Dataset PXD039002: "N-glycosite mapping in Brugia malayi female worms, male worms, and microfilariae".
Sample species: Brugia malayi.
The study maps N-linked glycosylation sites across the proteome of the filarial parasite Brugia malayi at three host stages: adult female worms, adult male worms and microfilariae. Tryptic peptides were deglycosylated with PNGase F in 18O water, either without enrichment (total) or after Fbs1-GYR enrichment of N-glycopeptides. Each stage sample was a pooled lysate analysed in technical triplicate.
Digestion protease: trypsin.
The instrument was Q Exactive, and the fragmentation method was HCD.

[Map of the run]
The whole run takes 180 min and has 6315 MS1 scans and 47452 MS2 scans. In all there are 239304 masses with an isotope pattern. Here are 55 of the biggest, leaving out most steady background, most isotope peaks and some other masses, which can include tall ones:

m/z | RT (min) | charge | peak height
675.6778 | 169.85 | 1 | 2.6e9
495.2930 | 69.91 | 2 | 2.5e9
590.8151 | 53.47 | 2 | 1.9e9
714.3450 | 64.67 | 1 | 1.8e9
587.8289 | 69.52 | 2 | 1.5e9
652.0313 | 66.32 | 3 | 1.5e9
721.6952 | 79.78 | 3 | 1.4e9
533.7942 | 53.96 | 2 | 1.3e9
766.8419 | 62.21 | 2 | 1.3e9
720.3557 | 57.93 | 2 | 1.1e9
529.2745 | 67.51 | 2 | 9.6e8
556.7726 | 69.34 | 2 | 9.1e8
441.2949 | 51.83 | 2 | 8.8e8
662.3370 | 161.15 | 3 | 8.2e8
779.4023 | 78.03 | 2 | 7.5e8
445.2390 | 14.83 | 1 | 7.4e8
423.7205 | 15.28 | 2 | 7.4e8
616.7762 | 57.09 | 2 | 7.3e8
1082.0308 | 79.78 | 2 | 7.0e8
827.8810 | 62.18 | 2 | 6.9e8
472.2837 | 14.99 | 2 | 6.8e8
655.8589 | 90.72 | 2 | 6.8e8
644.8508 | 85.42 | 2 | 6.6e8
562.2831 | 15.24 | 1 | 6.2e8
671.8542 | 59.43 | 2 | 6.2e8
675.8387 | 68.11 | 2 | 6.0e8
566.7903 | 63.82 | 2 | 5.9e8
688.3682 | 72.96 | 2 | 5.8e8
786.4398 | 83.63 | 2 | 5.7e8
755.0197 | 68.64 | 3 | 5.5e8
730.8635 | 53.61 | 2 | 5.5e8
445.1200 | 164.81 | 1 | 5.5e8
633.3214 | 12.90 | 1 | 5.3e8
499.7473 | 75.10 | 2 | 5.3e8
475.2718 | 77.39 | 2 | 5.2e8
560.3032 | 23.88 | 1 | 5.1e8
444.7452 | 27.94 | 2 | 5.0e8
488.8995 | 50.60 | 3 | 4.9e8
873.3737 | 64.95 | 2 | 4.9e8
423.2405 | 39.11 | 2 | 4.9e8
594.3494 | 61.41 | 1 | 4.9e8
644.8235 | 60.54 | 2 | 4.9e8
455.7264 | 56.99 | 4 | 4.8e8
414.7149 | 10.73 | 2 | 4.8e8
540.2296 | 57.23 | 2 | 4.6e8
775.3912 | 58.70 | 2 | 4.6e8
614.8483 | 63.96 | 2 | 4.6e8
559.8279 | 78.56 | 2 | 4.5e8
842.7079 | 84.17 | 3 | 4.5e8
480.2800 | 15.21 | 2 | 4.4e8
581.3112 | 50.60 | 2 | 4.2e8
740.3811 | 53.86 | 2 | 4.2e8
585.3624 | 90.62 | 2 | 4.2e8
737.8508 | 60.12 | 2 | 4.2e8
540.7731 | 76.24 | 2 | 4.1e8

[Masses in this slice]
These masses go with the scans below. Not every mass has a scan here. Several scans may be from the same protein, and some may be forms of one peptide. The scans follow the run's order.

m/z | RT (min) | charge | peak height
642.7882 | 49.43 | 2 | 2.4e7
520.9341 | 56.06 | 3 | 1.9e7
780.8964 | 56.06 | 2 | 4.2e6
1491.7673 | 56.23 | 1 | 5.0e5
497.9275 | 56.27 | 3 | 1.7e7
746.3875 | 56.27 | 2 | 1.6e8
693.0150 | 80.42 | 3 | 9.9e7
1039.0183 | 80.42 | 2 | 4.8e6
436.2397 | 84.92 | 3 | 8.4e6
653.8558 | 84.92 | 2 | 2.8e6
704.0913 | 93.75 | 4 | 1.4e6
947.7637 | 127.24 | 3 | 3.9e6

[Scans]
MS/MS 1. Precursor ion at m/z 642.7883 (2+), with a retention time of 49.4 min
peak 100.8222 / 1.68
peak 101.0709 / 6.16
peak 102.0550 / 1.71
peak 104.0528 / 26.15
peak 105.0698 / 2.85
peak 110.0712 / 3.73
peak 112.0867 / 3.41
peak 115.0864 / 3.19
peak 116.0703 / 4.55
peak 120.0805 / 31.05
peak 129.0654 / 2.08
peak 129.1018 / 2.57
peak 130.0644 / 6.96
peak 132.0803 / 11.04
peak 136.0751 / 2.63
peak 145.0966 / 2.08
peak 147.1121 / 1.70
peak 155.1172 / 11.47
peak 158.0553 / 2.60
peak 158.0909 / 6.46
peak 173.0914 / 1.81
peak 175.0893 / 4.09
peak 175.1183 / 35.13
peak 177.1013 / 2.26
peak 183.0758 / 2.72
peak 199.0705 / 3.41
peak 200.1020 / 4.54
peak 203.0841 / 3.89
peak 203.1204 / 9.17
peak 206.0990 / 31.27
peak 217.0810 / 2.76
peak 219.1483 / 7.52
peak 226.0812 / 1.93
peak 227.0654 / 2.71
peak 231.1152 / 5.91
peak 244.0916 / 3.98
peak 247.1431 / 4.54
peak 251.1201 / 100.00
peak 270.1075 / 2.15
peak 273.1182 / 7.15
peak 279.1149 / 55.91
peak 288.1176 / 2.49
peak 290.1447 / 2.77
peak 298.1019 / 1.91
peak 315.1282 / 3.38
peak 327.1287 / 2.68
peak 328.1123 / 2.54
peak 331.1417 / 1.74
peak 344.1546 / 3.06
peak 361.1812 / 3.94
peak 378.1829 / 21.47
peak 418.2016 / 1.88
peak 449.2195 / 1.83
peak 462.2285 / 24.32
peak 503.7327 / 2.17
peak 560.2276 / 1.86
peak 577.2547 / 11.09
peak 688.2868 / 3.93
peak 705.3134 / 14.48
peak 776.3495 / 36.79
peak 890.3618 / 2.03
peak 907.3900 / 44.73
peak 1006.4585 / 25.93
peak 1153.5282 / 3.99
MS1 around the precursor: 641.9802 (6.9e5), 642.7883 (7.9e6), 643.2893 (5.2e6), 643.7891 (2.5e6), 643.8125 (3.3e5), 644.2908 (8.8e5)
Call: MFVMAQDTADR (99%)
Source protein: Paramyosin (Q01202)
Peak assignments: a2 = 251.1201, b2 = 279.1149, y8 = 907.3900, y7 = 776.3495, y1 = 175.1183, F immonium = 120.0805, M immonium = 104.0528, y9 = 1006.4585, y4 = 462.2285, b3 = 378.1829, y6 = 705.3134, y5 = 577.2547, int VM-CO = 203.1204, int FV-CO = 219.1483, y2-NH3 = 273.1182, y1-NH3 = 158.0909, Q immonium = 101.0709, int VM = 231.1152, int FV = 247.1431, int AQ = 200.1020, int MA-CO = 175.0893, y10 = 1153.5282, int QD = 244.0916, y3 = 361.1812, y6-NH3 = 688.2868, int MA = 203.0841, int DT-H2O = 199.0705, R-NH3 immonium = 112.0867, int AQD = 315.1282, y3-NH3 = 344.1546, y2 = 290.1447, int DT = 217.0810, int DTA = 288.1176, y9++ = 503.7327, int DTA-H2O = 270.1075, int TA-CO = 145.0966, y8-NH3 = 890.3618, y5-NH3 = 560.2276, int FVMA = 449.2195, int TA = 173.0914, int MAQ = 331.1417

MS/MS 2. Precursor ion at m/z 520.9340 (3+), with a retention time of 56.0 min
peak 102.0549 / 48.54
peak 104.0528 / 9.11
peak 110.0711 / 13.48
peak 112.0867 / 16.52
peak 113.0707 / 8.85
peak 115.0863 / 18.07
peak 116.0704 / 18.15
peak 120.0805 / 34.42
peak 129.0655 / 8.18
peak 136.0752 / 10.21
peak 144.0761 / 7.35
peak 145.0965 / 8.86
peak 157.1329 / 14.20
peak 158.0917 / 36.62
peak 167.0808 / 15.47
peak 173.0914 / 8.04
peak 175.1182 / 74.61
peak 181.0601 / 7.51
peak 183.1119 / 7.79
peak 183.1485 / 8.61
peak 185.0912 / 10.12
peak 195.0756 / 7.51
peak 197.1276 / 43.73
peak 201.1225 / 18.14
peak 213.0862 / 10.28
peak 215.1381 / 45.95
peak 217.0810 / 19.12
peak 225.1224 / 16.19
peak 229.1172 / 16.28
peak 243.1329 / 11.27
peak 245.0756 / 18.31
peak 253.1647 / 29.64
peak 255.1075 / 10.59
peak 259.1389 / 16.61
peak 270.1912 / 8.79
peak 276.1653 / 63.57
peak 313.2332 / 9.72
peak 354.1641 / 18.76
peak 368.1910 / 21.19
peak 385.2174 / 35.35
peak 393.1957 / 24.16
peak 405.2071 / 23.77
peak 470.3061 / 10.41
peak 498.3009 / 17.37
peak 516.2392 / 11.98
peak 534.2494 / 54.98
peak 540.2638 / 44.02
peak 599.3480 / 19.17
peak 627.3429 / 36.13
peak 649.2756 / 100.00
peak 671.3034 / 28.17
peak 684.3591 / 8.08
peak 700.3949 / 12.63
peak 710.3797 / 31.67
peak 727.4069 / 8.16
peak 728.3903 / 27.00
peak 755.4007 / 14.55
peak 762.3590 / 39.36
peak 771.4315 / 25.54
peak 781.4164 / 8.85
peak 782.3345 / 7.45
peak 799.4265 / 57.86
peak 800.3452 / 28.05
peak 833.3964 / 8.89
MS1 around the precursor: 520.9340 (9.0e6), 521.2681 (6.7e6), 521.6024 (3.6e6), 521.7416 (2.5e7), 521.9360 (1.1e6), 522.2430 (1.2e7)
Call: IRDLETALDEETR (99%)
Source protein: Paramyosin (Q01202)
Peak assignments: y5 = 649.2756, y1 = 175.1182, y2 = 276.1653, b7 = 799.4265, y4 = 534.2494, E immonium = 102.0549, int LE-CO = 215.1381, y6 = 762.3590, y1-NH3 = 158.0917, b5 = 627.3429, b3 = 385.2174, b6-H2O = 710.3797, b2-NH3 = 253.1647, b6 = 728.3903, a7 = 771.4315, y3 = 405.2071, b3-NH3 = 368.1910, a5 = 599.3480, int DE-CO = 217.0810, int DE = 245.0756, int DL-CO = 201.1225, b4 = 498.3009, y2-NH3 = 259.1389, R-NH3 immonium = 112.0867, int DL = 229.1172, int LE-H2O = 225.1224, a6 = 700.3949, y4-H2O = 516.2392, int LE = 243.1329, a4 = 470.3061, y7 = 833.3964, int TA-CO = 145.0965, b7-H2O = 781.4164, b2 = 270.1912, int TA = 173.0914

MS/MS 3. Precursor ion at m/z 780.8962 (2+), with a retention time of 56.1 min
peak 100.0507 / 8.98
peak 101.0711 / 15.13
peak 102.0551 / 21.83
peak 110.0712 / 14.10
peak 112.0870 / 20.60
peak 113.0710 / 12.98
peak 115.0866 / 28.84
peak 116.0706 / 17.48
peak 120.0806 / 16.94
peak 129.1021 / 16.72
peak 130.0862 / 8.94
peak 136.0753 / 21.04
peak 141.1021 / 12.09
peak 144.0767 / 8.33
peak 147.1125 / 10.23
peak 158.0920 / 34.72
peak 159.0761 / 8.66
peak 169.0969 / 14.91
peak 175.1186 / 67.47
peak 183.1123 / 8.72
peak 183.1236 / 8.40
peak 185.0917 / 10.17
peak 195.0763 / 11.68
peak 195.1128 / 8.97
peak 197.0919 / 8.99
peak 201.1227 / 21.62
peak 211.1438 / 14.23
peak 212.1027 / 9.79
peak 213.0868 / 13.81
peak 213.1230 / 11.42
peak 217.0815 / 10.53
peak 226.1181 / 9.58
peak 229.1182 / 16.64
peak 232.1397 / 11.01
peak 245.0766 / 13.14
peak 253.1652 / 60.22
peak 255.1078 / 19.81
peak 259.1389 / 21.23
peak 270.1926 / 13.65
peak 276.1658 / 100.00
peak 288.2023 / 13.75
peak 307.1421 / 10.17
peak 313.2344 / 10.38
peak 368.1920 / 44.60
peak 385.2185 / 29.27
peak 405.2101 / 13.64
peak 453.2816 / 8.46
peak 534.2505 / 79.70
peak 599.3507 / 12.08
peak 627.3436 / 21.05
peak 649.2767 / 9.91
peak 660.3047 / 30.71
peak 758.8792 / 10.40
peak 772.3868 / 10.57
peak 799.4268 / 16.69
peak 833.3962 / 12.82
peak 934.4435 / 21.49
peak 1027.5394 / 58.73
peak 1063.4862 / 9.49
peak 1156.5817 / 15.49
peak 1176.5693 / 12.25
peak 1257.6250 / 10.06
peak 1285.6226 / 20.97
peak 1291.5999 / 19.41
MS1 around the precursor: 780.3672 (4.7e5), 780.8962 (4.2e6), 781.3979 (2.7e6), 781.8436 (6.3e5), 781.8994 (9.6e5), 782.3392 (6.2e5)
The same neutral mass as scan 2, in a different charge state and at about the same time. The peaks in common include scan 2's b5, b7, y1, y2, y3, y4, y5 and y7.
Call: IRDLETALDEETR (99%)
Source protein: Paramyosin (Q01202)
Peak assignments: y2 = 276.1658, y4 = 534.2505, y1 = 175.1186, b2-NH3 = 253.1652, b9 = 1027.5394, b3-NH3 = 368.1920, y1-NH3 = 158.0920, b3 = 385.2185, E immonium = 102.0551, int DL-CO = 201.1227, y8 = 934.4435, y2-NH3 = 259.1389, b5 = 627.3436, b11 = 1285.6226, R-NH3 immonium = 112.0870, y11 = 1291.5999, b7 = 799.4268, int DL = 229.1182, b10 = 1156.5817, b2 = 270.1926, y3 = 405.2101, int DE = 245.0766, y7 = 833.3962, y10 = 1176.5693, a5 = 599.3507, precursor-NH3++ = 772.3868, int DE-CO = 217.0815, a11 = 1257.6250, y5 = 649.2767, y9 = 1063.4862

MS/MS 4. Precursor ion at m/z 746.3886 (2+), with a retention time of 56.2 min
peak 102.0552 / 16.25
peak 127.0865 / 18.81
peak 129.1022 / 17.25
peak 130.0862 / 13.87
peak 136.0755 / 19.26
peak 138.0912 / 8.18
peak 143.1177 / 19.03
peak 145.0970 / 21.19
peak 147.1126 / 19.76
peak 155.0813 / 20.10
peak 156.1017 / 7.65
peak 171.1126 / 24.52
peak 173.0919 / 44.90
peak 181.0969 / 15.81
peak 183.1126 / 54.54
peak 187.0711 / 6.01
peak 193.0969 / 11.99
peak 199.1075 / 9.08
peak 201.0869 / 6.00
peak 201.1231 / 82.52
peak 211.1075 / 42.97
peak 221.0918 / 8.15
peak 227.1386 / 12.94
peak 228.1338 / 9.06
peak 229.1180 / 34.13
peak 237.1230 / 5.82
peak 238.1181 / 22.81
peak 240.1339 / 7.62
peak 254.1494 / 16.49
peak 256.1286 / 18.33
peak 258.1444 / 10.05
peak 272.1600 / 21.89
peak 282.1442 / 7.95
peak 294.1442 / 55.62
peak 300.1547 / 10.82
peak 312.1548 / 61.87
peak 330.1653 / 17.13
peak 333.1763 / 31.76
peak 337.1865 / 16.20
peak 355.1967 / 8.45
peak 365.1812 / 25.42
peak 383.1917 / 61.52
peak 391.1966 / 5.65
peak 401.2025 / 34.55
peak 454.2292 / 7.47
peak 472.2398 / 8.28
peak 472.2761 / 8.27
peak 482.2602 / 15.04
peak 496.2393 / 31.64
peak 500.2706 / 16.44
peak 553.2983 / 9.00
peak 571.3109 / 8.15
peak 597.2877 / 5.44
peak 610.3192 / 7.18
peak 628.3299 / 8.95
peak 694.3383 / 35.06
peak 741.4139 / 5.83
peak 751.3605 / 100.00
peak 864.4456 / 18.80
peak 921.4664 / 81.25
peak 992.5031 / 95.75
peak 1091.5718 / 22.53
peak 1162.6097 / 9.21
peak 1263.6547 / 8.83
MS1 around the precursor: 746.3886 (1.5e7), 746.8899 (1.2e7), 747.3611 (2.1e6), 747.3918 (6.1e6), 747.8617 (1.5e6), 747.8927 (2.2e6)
Call: EVTAVAGIGPTYGEK (99%)
Source protein: Barrier-to-autointegration factor 1 (Bma-baf-1, A0A0K0J385)
Peak assignments: y7 = 751.3605, y10 = 992.5031, a2 = 201.1231, y9 = 921.4664, b3-H2O = 312.1548, b4-H2O = 383.1917, int TA = 173.0919, b2-H2O = 211.1075, y6 = 694.3383, b4 = 401.2025, b2 = 229.1180, y3 = 333.1763, y4 = 496.2393, int AV = 171.1126, int GPT-H2O = 238.1181, y11 = 1091.5718, int VTA = 272.1600, int TA-CO = 145.0970, int GP = 155.0813, y1 = 147.1126, Y immonium = 136.0755, int AV-CO = 143.1177, int GP-CO = 127.0865, y8 = 864.4456, int GPT = 256.1286, y1-H2O = 129.1022, b3 = 330.1653, int VTA-H2O = 254.1494, b5 = 500.2706, a1 = 102.0552, int PT-H2O = 181.0969, b5-H2O = 482.2602, y1-NH3 = 130.0862, int YG-CO = 193.0969, y2-H2O = 258.1444, y12 = 1162.6097, int PT = 199.1075, int VAG = 228.1338, b6-H2O = 553.2983, b7 = 628.3299, y13 = 1263.6547, a5 = 472.2761, int YG = 221.0918, b6 = 571.3109, b7-H2O = 610.3192, int GE = 187.0711, b8 = 741.4139, y5 = 597.2877

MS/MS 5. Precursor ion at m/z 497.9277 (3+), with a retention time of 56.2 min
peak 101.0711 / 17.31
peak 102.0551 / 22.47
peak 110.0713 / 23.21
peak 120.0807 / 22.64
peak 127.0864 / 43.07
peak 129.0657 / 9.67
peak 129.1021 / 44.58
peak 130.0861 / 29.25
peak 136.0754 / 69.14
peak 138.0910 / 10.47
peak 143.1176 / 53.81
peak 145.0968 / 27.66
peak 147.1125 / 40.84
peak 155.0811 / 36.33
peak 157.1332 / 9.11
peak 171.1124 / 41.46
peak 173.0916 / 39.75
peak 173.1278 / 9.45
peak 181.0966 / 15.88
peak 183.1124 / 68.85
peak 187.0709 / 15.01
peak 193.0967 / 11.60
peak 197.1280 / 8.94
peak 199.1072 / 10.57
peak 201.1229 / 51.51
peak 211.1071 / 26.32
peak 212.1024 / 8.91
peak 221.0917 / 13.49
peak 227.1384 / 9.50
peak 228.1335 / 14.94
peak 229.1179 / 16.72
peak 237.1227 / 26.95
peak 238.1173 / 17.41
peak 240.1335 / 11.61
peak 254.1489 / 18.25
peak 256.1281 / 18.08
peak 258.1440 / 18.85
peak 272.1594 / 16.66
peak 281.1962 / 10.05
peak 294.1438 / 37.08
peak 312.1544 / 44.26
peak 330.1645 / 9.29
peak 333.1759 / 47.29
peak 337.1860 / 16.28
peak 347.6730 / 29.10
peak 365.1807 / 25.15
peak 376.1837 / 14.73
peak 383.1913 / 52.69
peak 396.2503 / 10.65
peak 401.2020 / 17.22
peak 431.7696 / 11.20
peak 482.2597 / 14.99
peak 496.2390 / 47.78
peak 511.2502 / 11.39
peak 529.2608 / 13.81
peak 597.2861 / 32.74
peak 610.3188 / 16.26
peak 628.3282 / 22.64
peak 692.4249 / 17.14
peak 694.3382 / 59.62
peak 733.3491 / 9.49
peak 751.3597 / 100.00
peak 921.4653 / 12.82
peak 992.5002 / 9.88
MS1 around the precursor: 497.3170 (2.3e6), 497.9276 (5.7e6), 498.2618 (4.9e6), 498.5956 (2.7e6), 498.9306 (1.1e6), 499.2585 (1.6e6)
Same neutral mass as scan 4, in a different charge state and at about the same time. Recurring here: that scan's y1, y3, y4, y5, y6, y7, y9 and y10.
Call: EVTAVAGIGPTYGEK (99%)
Source protein: Barrier-to-autointegration factor 1 (Bma-baf-1, A0A0K0J385)
Peak assignments: y7 = 751.3597, Y immonium = 136.0754, y6 = 694.3382, int AV-CO = 143.1176, b4-H2O = 383.1913, a2 = 201.1229, y4 = 496.2390, y3 = 333.1759, y1-H2O = 129.1021, b3-H2O = 312.1544, int GP-CO = 127.0864, int AV = 171.1124, y1 = 147.1125, int TA = 173.0916, int GP = 155.0811, y5 = 597.2861, y1-NH3 = 130.0861, y6++ = 347.6730, int TA-CO = 145.0968, b2-H2O = 211.1071, b7 = 628.3282, a1 = 102.0551, y2-H2O = 258.1440, int VTA-H2O = 254.1489, int GPT = 256.1281, int GPT-H2O = 238.1173, int AG-CO = 101.0711, b4 = 401.2020, b2 = 229.1179, int VTA = 272.1594, b7-H2O = 610.3188, int PT-H2O = 181.0966, int GE = 187.0709, b5-H2O = 482.2597, int VAG = 228.1335, y7++ = 376.1837, int YG = 221.0917, y9 = 921.4653, int YG-CO = 193.0967, int PT = 199.1072, y10 = 992.5002, int AG = 129.0657, y7-H2O = 733.3491, b3 = 330.1645

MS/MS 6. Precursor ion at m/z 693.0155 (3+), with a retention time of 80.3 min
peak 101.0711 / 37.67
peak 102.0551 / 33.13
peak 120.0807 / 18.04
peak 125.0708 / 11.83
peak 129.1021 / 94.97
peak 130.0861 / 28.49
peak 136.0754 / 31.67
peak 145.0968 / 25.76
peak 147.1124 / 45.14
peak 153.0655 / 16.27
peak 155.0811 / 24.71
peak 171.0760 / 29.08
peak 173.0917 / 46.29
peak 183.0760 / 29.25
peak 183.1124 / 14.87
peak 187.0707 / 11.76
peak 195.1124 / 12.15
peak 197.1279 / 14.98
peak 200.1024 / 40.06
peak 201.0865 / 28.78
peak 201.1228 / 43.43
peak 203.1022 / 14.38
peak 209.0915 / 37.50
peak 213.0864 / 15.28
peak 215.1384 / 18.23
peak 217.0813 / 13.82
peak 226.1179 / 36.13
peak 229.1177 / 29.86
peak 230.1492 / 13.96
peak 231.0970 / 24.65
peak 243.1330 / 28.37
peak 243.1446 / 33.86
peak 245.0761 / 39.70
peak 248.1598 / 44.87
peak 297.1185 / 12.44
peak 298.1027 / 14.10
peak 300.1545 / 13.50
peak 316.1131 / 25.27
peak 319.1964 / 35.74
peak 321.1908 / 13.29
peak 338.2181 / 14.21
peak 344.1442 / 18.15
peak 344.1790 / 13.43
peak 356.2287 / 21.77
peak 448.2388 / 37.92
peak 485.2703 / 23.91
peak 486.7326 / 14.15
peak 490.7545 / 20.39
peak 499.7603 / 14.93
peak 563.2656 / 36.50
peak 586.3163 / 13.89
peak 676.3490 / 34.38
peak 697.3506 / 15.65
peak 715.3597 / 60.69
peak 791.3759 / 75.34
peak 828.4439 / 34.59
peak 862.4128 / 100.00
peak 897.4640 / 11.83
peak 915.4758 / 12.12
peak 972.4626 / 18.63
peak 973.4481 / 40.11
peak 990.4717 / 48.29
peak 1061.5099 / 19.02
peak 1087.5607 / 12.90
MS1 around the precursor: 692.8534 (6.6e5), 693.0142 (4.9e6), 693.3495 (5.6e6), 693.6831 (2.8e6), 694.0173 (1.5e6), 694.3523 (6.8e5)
Call: NKLETELSTAQADLDEATK (99%)
Source protein: Paramyosin (Q01202)
Peak assignments: y8 = 862.4128, y1-H2O = 129.1021, y7 = 791.3759, b6 = 715.3597, y9 = 990.4717, int TA = 173.0917, y1 = 147.1124, y2 = 248.1598, int LS = 201.1228, y9-NH3 = 973.4481, int AQ = 200.1024, int DE = 245.0761, y4 = 448.2388, Q immonium = 101.0711, y5 = 563.2656, b2-NH3 = 226.1179, y3 = 319.1964, b7 = 828.4439, y6 = 676.3490, b2 = 243.1446, E immonium = 102.0551, int DL = 229.1177, int EA-H2O = 183.0760, int EA = 201.0865, y1-NH3 = 130.0861, int LE = 243.1330, int TA-CO = 145.0968, int DEA = 316.1131, int TA-H2O = 155.0811, int ET = 231.0970, b4 = 485.2703, b3 = 356.2287, y10 = 1061.5099, y9-H2O = 972.4626, int LE-CO = 215.1384, int DLD = 344.1442, b6-H2O = 697.3506, int ET-H2O = 213.0864, b9-H2O++ = 499.7603, int LS-H2O = 183.1124, int ET-CO = 203.1022, b3-H2O = 338.2181, y9-H2O++ = 486.7326, int DEA-H2O = 298.1027, y2-H2O = 230.1492, b5 = 586.3163, int DE-CO = 217.0813, int ADL = 300.1545, int LET = 344.1790, b10 = 1087.5607, b8 = 915.4758, b8-H2O = 897.4640, int AD = 187.0707

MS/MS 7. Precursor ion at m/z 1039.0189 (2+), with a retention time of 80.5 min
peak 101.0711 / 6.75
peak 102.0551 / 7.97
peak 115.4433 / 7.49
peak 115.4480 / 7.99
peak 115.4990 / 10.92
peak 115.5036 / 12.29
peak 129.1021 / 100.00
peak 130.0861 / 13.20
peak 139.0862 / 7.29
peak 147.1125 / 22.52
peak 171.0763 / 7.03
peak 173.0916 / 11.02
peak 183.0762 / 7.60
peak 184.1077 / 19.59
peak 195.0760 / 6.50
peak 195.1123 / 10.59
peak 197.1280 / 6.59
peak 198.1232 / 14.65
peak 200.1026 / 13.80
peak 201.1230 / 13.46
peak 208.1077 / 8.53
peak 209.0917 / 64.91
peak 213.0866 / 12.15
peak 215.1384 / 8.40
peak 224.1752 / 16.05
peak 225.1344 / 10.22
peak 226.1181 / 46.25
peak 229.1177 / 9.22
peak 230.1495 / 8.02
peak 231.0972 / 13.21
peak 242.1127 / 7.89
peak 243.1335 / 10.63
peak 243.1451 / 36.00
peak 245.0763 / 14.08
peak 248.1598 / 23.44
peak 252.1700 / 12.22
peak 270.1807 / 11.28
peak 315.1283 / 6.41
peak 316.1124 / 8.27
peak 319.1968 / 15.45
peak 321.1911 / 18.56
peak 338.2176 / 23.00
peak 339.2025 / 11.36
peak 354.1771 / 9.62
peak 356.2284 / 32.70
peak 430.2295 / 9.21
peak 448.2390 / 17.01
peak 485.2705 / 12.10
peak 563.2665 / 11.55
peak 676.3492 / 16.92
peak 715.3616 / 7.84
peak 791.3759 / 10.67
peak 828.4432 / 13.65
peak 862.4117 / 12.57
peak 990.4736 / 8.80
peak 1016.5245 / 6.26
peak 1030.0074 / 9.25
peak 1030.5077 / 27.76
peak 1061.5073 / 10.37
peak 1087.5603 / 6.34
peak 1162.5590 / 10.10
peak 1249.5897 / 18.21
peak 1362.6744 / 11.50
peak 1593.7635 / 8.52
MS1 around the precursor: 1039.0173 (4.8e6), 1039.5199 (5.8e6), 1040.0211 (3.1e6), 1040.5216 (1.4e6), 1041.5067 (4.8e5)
The same neutral mass as scan 6, at another charge and at about the same time. Recurring here: scan 6's y3, y4, y5, y6, y7, y8, y9 and y10.
Call: NKLETELSTAQADLDEATK (99%)
Source protein: Paramyosin (Q01202)
Peak assignments: y1-H2O = 129.1021, b2-NH3 = 226.1181, b2 = 243.1451, b3 = 356.2284, precursor-NH3++ = 1030.5077, y2 = 248.1598, b3-H2O = 338.2176, y1 = 147.1125, y12 = 1249.5897, y4 = 448.2390, y6 = 676.3492, y3 = 319.1968, int DE = 245.0763, int AQ = 200.1026, b7 = 828.4432, int LS = 201.1230, int ET = 231.0972, y1-NH3 = 130.0861, y8 = 862.4117, int ET-H2O = 213.0866, b4 = 485.2705, y5 = 563.2665, y13 = 1362.6744, b3-NH3 = 339.2025, int TA = 173.0916, y7 = 791.3759, int LE = 243.1335, y10 = 1061.5073, b2-H2O = 225.1344, y11 = 1162.5590, precursor-H2O++ = 1030.0074, int DL = 229.1177, y4-H2O = 430.2295, y9 = 990.4736, int LE-CO = 215.1384, int DEA = 316.1124, y2-H2O = 230.1495, E immonium = 102.0551, b6 = 715.3616, Q immonium = 101.0711, int QAD = 315.1283, b10 = 1087.5603, b9 = 1016.5245

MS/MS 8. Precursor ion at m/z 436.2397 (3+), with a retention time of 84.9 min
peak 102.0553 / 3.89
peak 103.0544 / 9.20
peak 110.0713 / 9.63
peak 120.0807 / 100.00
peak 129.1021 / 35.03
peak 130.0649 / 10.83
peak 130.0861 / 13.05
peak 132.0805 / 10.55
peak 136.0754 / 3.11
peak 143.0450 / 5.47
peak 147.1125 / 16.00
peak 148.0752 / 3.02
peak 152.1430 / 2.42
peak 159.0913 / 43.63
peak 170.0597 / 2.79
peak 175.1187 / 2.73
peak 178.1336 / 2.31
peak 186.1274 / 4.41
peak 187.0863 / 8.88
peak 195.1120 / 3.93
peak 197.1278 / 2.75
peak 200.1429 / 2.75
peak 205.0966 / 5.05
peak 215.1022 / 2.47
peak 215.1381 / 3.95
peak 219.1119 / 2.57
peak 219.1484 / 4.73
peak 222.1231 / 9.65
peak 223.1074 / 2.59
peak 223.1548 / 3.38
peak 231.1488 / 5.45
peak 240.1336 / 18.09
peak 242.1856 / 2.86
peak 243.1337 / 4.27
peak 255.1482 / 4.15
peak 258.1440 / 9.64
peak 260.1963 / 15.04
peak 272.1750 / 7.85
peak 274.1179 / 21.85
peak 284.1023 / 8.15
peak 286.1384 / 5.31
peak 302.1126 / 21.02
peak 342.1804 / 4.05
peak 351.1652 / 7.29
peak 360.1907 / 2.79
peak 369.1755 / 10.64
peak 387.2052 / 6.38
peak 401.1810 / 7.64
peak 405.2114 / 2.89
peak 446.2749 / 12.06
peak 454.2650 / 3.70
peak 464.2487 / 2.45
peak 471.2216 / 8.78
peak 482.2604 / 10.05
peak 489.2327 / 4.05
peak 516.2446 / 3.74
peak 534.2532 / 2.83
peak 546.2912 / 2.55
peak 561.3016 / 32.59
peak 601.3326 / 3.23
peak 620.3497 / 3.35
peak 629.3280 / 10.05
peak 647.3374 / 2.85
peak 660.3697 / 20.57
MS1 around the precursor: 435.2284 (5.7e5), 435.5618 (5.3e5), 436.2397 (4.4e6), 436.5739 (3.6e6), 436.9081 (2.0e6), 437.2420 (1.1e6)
Call: EKELFVDWLK (99%)
Source protein: Barrier-to-autointegration factor 1 (Bma-baf-1, A0A0K0J385)
Peak assignments: F immonium = 120.0807, W immonium = 159.0913, y1-H2O = 129.1021, y4 = 561.3016, int DW-CO = 274.1179, int DW = 302.1126, y5 = 660.3697, b2-H2O = 240.1336, y1 = 147.1125, y2 = 260.1963, y1-NH3 = 130.0861, y3 = 446.2749, b3-H2O = 369.1755, b5-H2O = 629.3280, b4-H2O = 482.2604, b2 = 258.1440, int VDW = 401.1810, int EL = 243.1337, int EL-CO = 215.1381, a1 = 102.0553, y2-H2O = 242.1856, b5 = 647.3374, int VD = 215.1022

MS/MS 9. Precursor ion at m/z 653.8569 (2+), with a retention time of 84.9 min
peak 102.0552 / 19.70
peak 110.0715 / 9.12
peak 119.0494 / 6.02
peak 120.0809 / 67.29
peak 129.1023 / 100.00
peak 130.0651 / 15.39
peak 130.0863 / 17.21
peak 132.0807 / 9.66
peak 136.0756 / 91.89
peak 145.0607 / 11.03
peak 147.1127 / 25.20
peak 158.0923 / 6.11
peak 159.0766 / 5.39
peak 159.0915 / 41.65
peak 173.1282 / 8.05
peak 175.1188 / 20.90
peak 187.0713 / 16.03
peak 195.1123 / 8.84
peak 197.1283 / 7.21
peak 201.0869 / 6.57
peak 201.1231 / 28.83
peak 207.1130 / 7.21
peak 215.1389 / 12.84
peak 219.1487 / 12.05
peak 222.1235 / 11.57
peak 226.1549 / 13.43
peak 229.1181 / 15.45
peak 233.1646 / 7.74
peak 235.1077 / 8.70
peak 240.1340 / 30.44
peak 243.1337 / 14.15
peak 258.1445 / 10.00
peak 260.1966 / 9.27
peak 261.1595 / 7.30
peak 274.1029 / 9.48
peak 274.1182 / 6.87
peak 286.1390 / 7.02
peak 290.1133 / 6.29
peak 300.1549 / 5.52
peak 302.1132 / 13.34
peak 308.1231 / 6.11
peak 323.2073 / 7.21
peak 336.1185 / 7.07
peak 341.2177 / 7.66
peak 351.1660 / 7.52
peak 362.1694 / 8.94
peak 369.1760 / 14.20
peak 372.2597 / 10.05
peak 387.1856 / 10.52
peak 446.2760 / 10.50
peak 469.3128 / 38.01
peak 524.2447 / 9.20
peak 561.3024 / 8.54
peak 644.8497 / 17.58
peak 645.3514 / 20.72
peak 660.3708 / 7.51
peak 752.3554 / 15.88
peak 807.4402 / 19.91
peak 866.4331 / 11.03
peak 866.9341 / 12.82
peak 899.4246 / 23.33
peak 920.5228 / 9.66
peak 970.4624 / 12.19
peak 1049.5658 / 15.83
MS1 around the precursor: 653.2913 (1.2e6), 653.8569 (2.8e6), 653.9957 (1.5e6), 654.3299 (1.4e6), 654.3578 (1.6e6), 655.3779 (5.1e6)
The same neutral mass as scan 8, at another charge and at about the same time. The peaks in common include scan 8's b2, y1, y2, y3, y4 and y5.
Call: EKELFVDWLK (99%)
Source protein: Barrier-to-autointegration factor 1 (Bma-baf-1, A0A0K0J385)
Peak assignments: y1-H2O = 129.1023, F immonium = 120.0809, W immonium = 159.0915, b2-H2O = 240.1340, y1 = 147.1127, precursor-H2O++ isotope = 645.3514, y6 = 807.4402, a1 = 102.0552, precursor-H2O++ = 644.8497, y1-NH3 = 130.0863, y8 = 1049.5658, b3-H2O = 369.1760, b3 = 387.1856, y3 = 446.2760, b2 = 258.1445, y7 = 920.5228, y2 = 260.1966, int FVD = 362.1694, y4 = 561.3024, y5 = 660.3708

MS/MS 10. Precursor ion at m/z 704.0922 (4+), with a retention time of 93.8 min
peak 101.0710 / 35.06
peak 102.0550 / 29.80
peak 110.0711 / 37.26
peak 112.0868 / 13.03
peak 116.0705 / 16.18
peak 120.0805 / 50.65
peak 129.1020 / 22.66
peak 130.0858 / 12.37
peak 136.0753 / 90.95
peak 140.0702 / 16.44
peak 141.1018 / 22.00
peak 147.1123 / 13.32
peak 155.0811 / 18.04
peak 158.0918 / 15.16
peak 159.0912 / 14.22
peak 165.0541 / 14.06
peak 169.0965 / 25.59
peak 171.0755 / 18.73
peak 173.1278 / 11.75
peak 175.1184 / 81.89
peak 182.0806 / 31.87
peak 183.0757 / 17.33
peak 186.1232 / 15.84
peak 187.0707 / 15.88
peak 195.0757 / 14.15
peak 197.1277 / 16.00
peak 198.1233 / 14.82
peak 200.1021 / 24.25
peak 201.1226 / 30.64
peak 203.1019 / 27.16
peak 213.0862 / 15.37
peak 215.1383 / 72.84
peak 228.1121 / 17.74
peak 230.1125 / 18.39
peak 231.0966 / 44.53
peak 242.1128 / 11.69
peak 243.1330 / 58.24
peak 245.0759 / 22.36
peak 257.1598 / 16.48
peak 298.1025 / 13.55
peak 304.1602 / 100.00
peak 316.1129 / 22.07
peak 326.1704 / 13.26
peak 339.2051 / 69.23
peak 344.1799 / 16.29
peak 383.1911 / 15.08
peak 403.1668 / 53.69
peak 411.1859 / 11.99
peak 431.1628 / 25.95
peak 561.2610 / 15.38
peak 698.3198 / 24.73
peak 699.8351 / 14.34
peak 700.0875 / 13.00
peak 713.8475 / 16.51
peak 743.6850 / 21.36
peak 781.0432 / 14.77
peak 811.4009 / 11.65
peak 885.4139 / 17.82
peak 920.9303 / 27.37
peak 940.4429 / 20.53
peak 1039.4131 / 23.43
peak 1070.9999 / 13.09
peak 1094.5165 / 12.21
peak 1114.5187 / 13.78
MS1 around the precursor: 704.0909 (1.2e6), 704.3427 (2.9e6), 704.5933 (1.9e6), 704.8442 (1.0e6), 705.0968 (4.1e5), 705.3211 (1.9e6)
Call: LETELSTAQADLDEATK[Carbamidomethyl]ELHAADER (60%) / LETELSTAQADLDE[Carbamidomethyl]ATKELHAADER (10%) / another sequence or form (30%)
Source protein: Paramyosin (Q01202), if the peptide is right
Peak assignments (top candidate): y2 = 304.1602, y1 = 175.1184, a2 = 215.1383, b2 = 243.1330, H immonium = 110.0711, Q immonium = 101.0710, E immonium = 102.0550, y16++ = 920.9303, y6 = 698.3198, int DEA = 316.1129, y8 = 940.4429, y15++ = 885.4139, y12++ = 713.8475, b3 = 344.1799, y5 = 561.2610, y1-NH3 = 158.0918, y21+++ = 781.0432, precursor-NH3++++ = 699.8351, y20++ = 1114.5187, int DEA-H2O = 298.1025, b3-H2O = 326.1704, y19++ = 1070.9999, R-NH3 immonium = 112.0868, precursor-NH3++++ isotope = 700.0875, y7 = 811.4009

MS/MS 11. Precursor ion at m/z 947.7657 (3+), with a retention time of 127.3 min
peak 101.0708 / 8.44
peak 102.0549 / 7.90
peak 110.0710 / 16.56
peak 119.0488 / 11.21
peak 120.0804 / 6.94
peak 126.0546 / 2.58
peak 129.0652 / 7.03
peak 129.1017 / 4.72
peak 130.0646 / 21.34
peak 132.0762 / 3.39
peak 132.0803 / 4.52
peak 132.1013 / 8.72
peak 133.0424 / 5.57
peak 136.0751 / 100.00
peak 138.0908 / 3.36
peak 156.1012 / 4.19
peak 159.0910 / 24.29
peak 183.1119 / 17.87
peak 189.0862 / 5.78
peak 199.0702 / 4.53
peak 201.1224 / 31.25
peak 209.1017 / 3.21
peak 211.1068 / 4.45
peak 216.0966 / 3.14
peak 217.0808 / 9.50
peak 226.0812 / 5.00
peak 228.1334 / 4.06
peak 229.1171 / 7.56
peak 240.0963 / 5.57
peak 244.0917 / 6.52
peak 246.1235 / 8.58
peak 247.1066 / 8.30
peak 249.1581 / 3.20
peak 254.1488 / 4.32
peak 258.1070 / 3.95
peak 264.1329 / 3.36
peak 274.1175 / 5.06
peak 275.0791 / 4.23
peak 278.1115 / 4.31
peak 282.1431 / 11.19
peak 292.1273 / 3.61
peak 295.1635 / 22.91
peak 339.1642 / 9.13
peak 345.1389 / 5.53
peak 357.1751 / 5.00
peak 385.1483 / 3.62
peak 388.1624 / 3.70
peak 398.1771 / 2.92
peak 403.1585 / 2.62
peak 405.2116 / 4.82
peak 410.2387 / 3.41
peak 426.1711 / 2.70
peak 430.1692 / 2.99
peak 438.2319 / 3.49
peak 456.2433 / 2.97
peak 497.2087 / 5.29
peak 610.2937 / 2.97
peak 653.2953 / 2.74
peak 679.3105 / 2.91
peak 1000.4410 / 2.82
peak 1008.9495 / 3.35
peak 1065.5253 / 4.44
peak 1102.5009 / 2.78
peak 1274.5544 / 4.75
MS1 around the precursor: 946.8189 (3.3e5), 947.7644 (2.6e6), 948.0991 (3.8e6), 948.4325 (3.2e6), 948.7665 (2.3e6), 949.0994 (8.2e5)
Call: EVAGVSSNHALSAYNC[Carbamidomethyl]LNEWSEQYI (90%)
Source protein: Barrier-to-autointegration factor 1 (Bma-baf-1, A0A0K0J385)
Peak assignments: Y immonium = 136.0751, a2 = 201.1224, W immonium = 159.0910, y2 = 295.1635, H immonium = 110.0710, b3-H2O = 282.1431, int SE = 217.0808, b4-H2O = 339.1642, y1 = 132.1013, int WS-CO = 246.1235, Q immonium = 101.0708, a1 = 102.0549, b2 = 229.1171, int AG = 129.0652, int NE = 244.0917, int SE-CO = 189.0862, C(cam) immonium = 133.0424, int EQ-H2O = 240.0963, int SEQ = 345.1389, int WS = 274.1175, int NE-H2O = 226.0812, b4 = 357.1751, y3-H2O = 405.2116, int SE-H2O = 199.0702, b2-H2O = 211.1068, b11 = 1065.5253, int YN = 278.1115, int NC[Carbamidomethyl] = 275.0791, int LN = 228.1334, int EQ = 258.1070, int NC[Carbamidomethyl]L = 388.1624, int EWS-H2O = 385.1483, int QY = 292.1273, b5-H2O = 438.2319, int QY-CO = 264.1329, b19++ = 1008.9495, int HA = 209.1017, int NE-CO = 216.0966, int NEW = 430.1692, b5 = 456.2433, b19-NH3++ = 1000.4410, int SSNH = 426.1711, int EWS = 403.1585

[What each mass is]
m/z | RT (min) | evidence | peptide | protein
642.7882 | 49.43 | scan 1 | MFVMAQDTADR | Paramyosin (Q01202)
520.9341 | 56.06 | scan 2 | IRDLETALDEETR | Paramyosin (Q01202)
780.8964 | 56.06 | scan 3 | IRDLETALDEETR | Paramyosin (Q01202)
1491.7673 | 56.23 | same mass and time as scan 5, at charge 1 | EVTAVAGIGPTYGEK | Bma-baf-1
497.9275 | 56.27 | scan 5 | EVTAVAGIGPTYGEK | Bma-baf-1
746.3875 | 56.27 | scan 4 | EVTAVAGIGPTYGEK | Bma-baf-1
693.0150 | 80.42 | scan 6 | NKLETELSTAQADLDEATK | Paramyosin (Q01202)
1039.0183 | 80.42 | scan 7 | NKLETELSTAQADLDEATK | Paramyosin (Q01202)
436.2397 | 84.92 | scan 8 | EKELFVDWLK | Bma-baf-1
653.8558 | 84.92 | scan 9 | EKELFVDWLK | Bma-baf-1
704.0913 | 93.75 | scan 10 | LETELSTAQADLDEATK[Carbamidomethyl]ELHAADER (uncertain) | Paramyosin (Q01202), if the peptide is right
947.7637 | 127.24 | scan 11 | EVAGVSSNHALSAYNC[Carbamidomethyl]LNEWSEQYI | Bma-baf-1

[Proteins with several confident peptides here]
- Scans 1, 2, 3, 6 and 7: 3 peptides of Paramyosin (Q01202). These scans cover residues 661-679, 751-763 and 792-802 of its 880 residues. Scan 10 may belong here too.
- Scans 4, 5, 8, 9 and 11: 3 peptides of Barrier-to-autointegration factor 1 (Bma-baf-1, A0A0K0J385). These scans cover residues 20-34 and 56-90 of its 90 residues.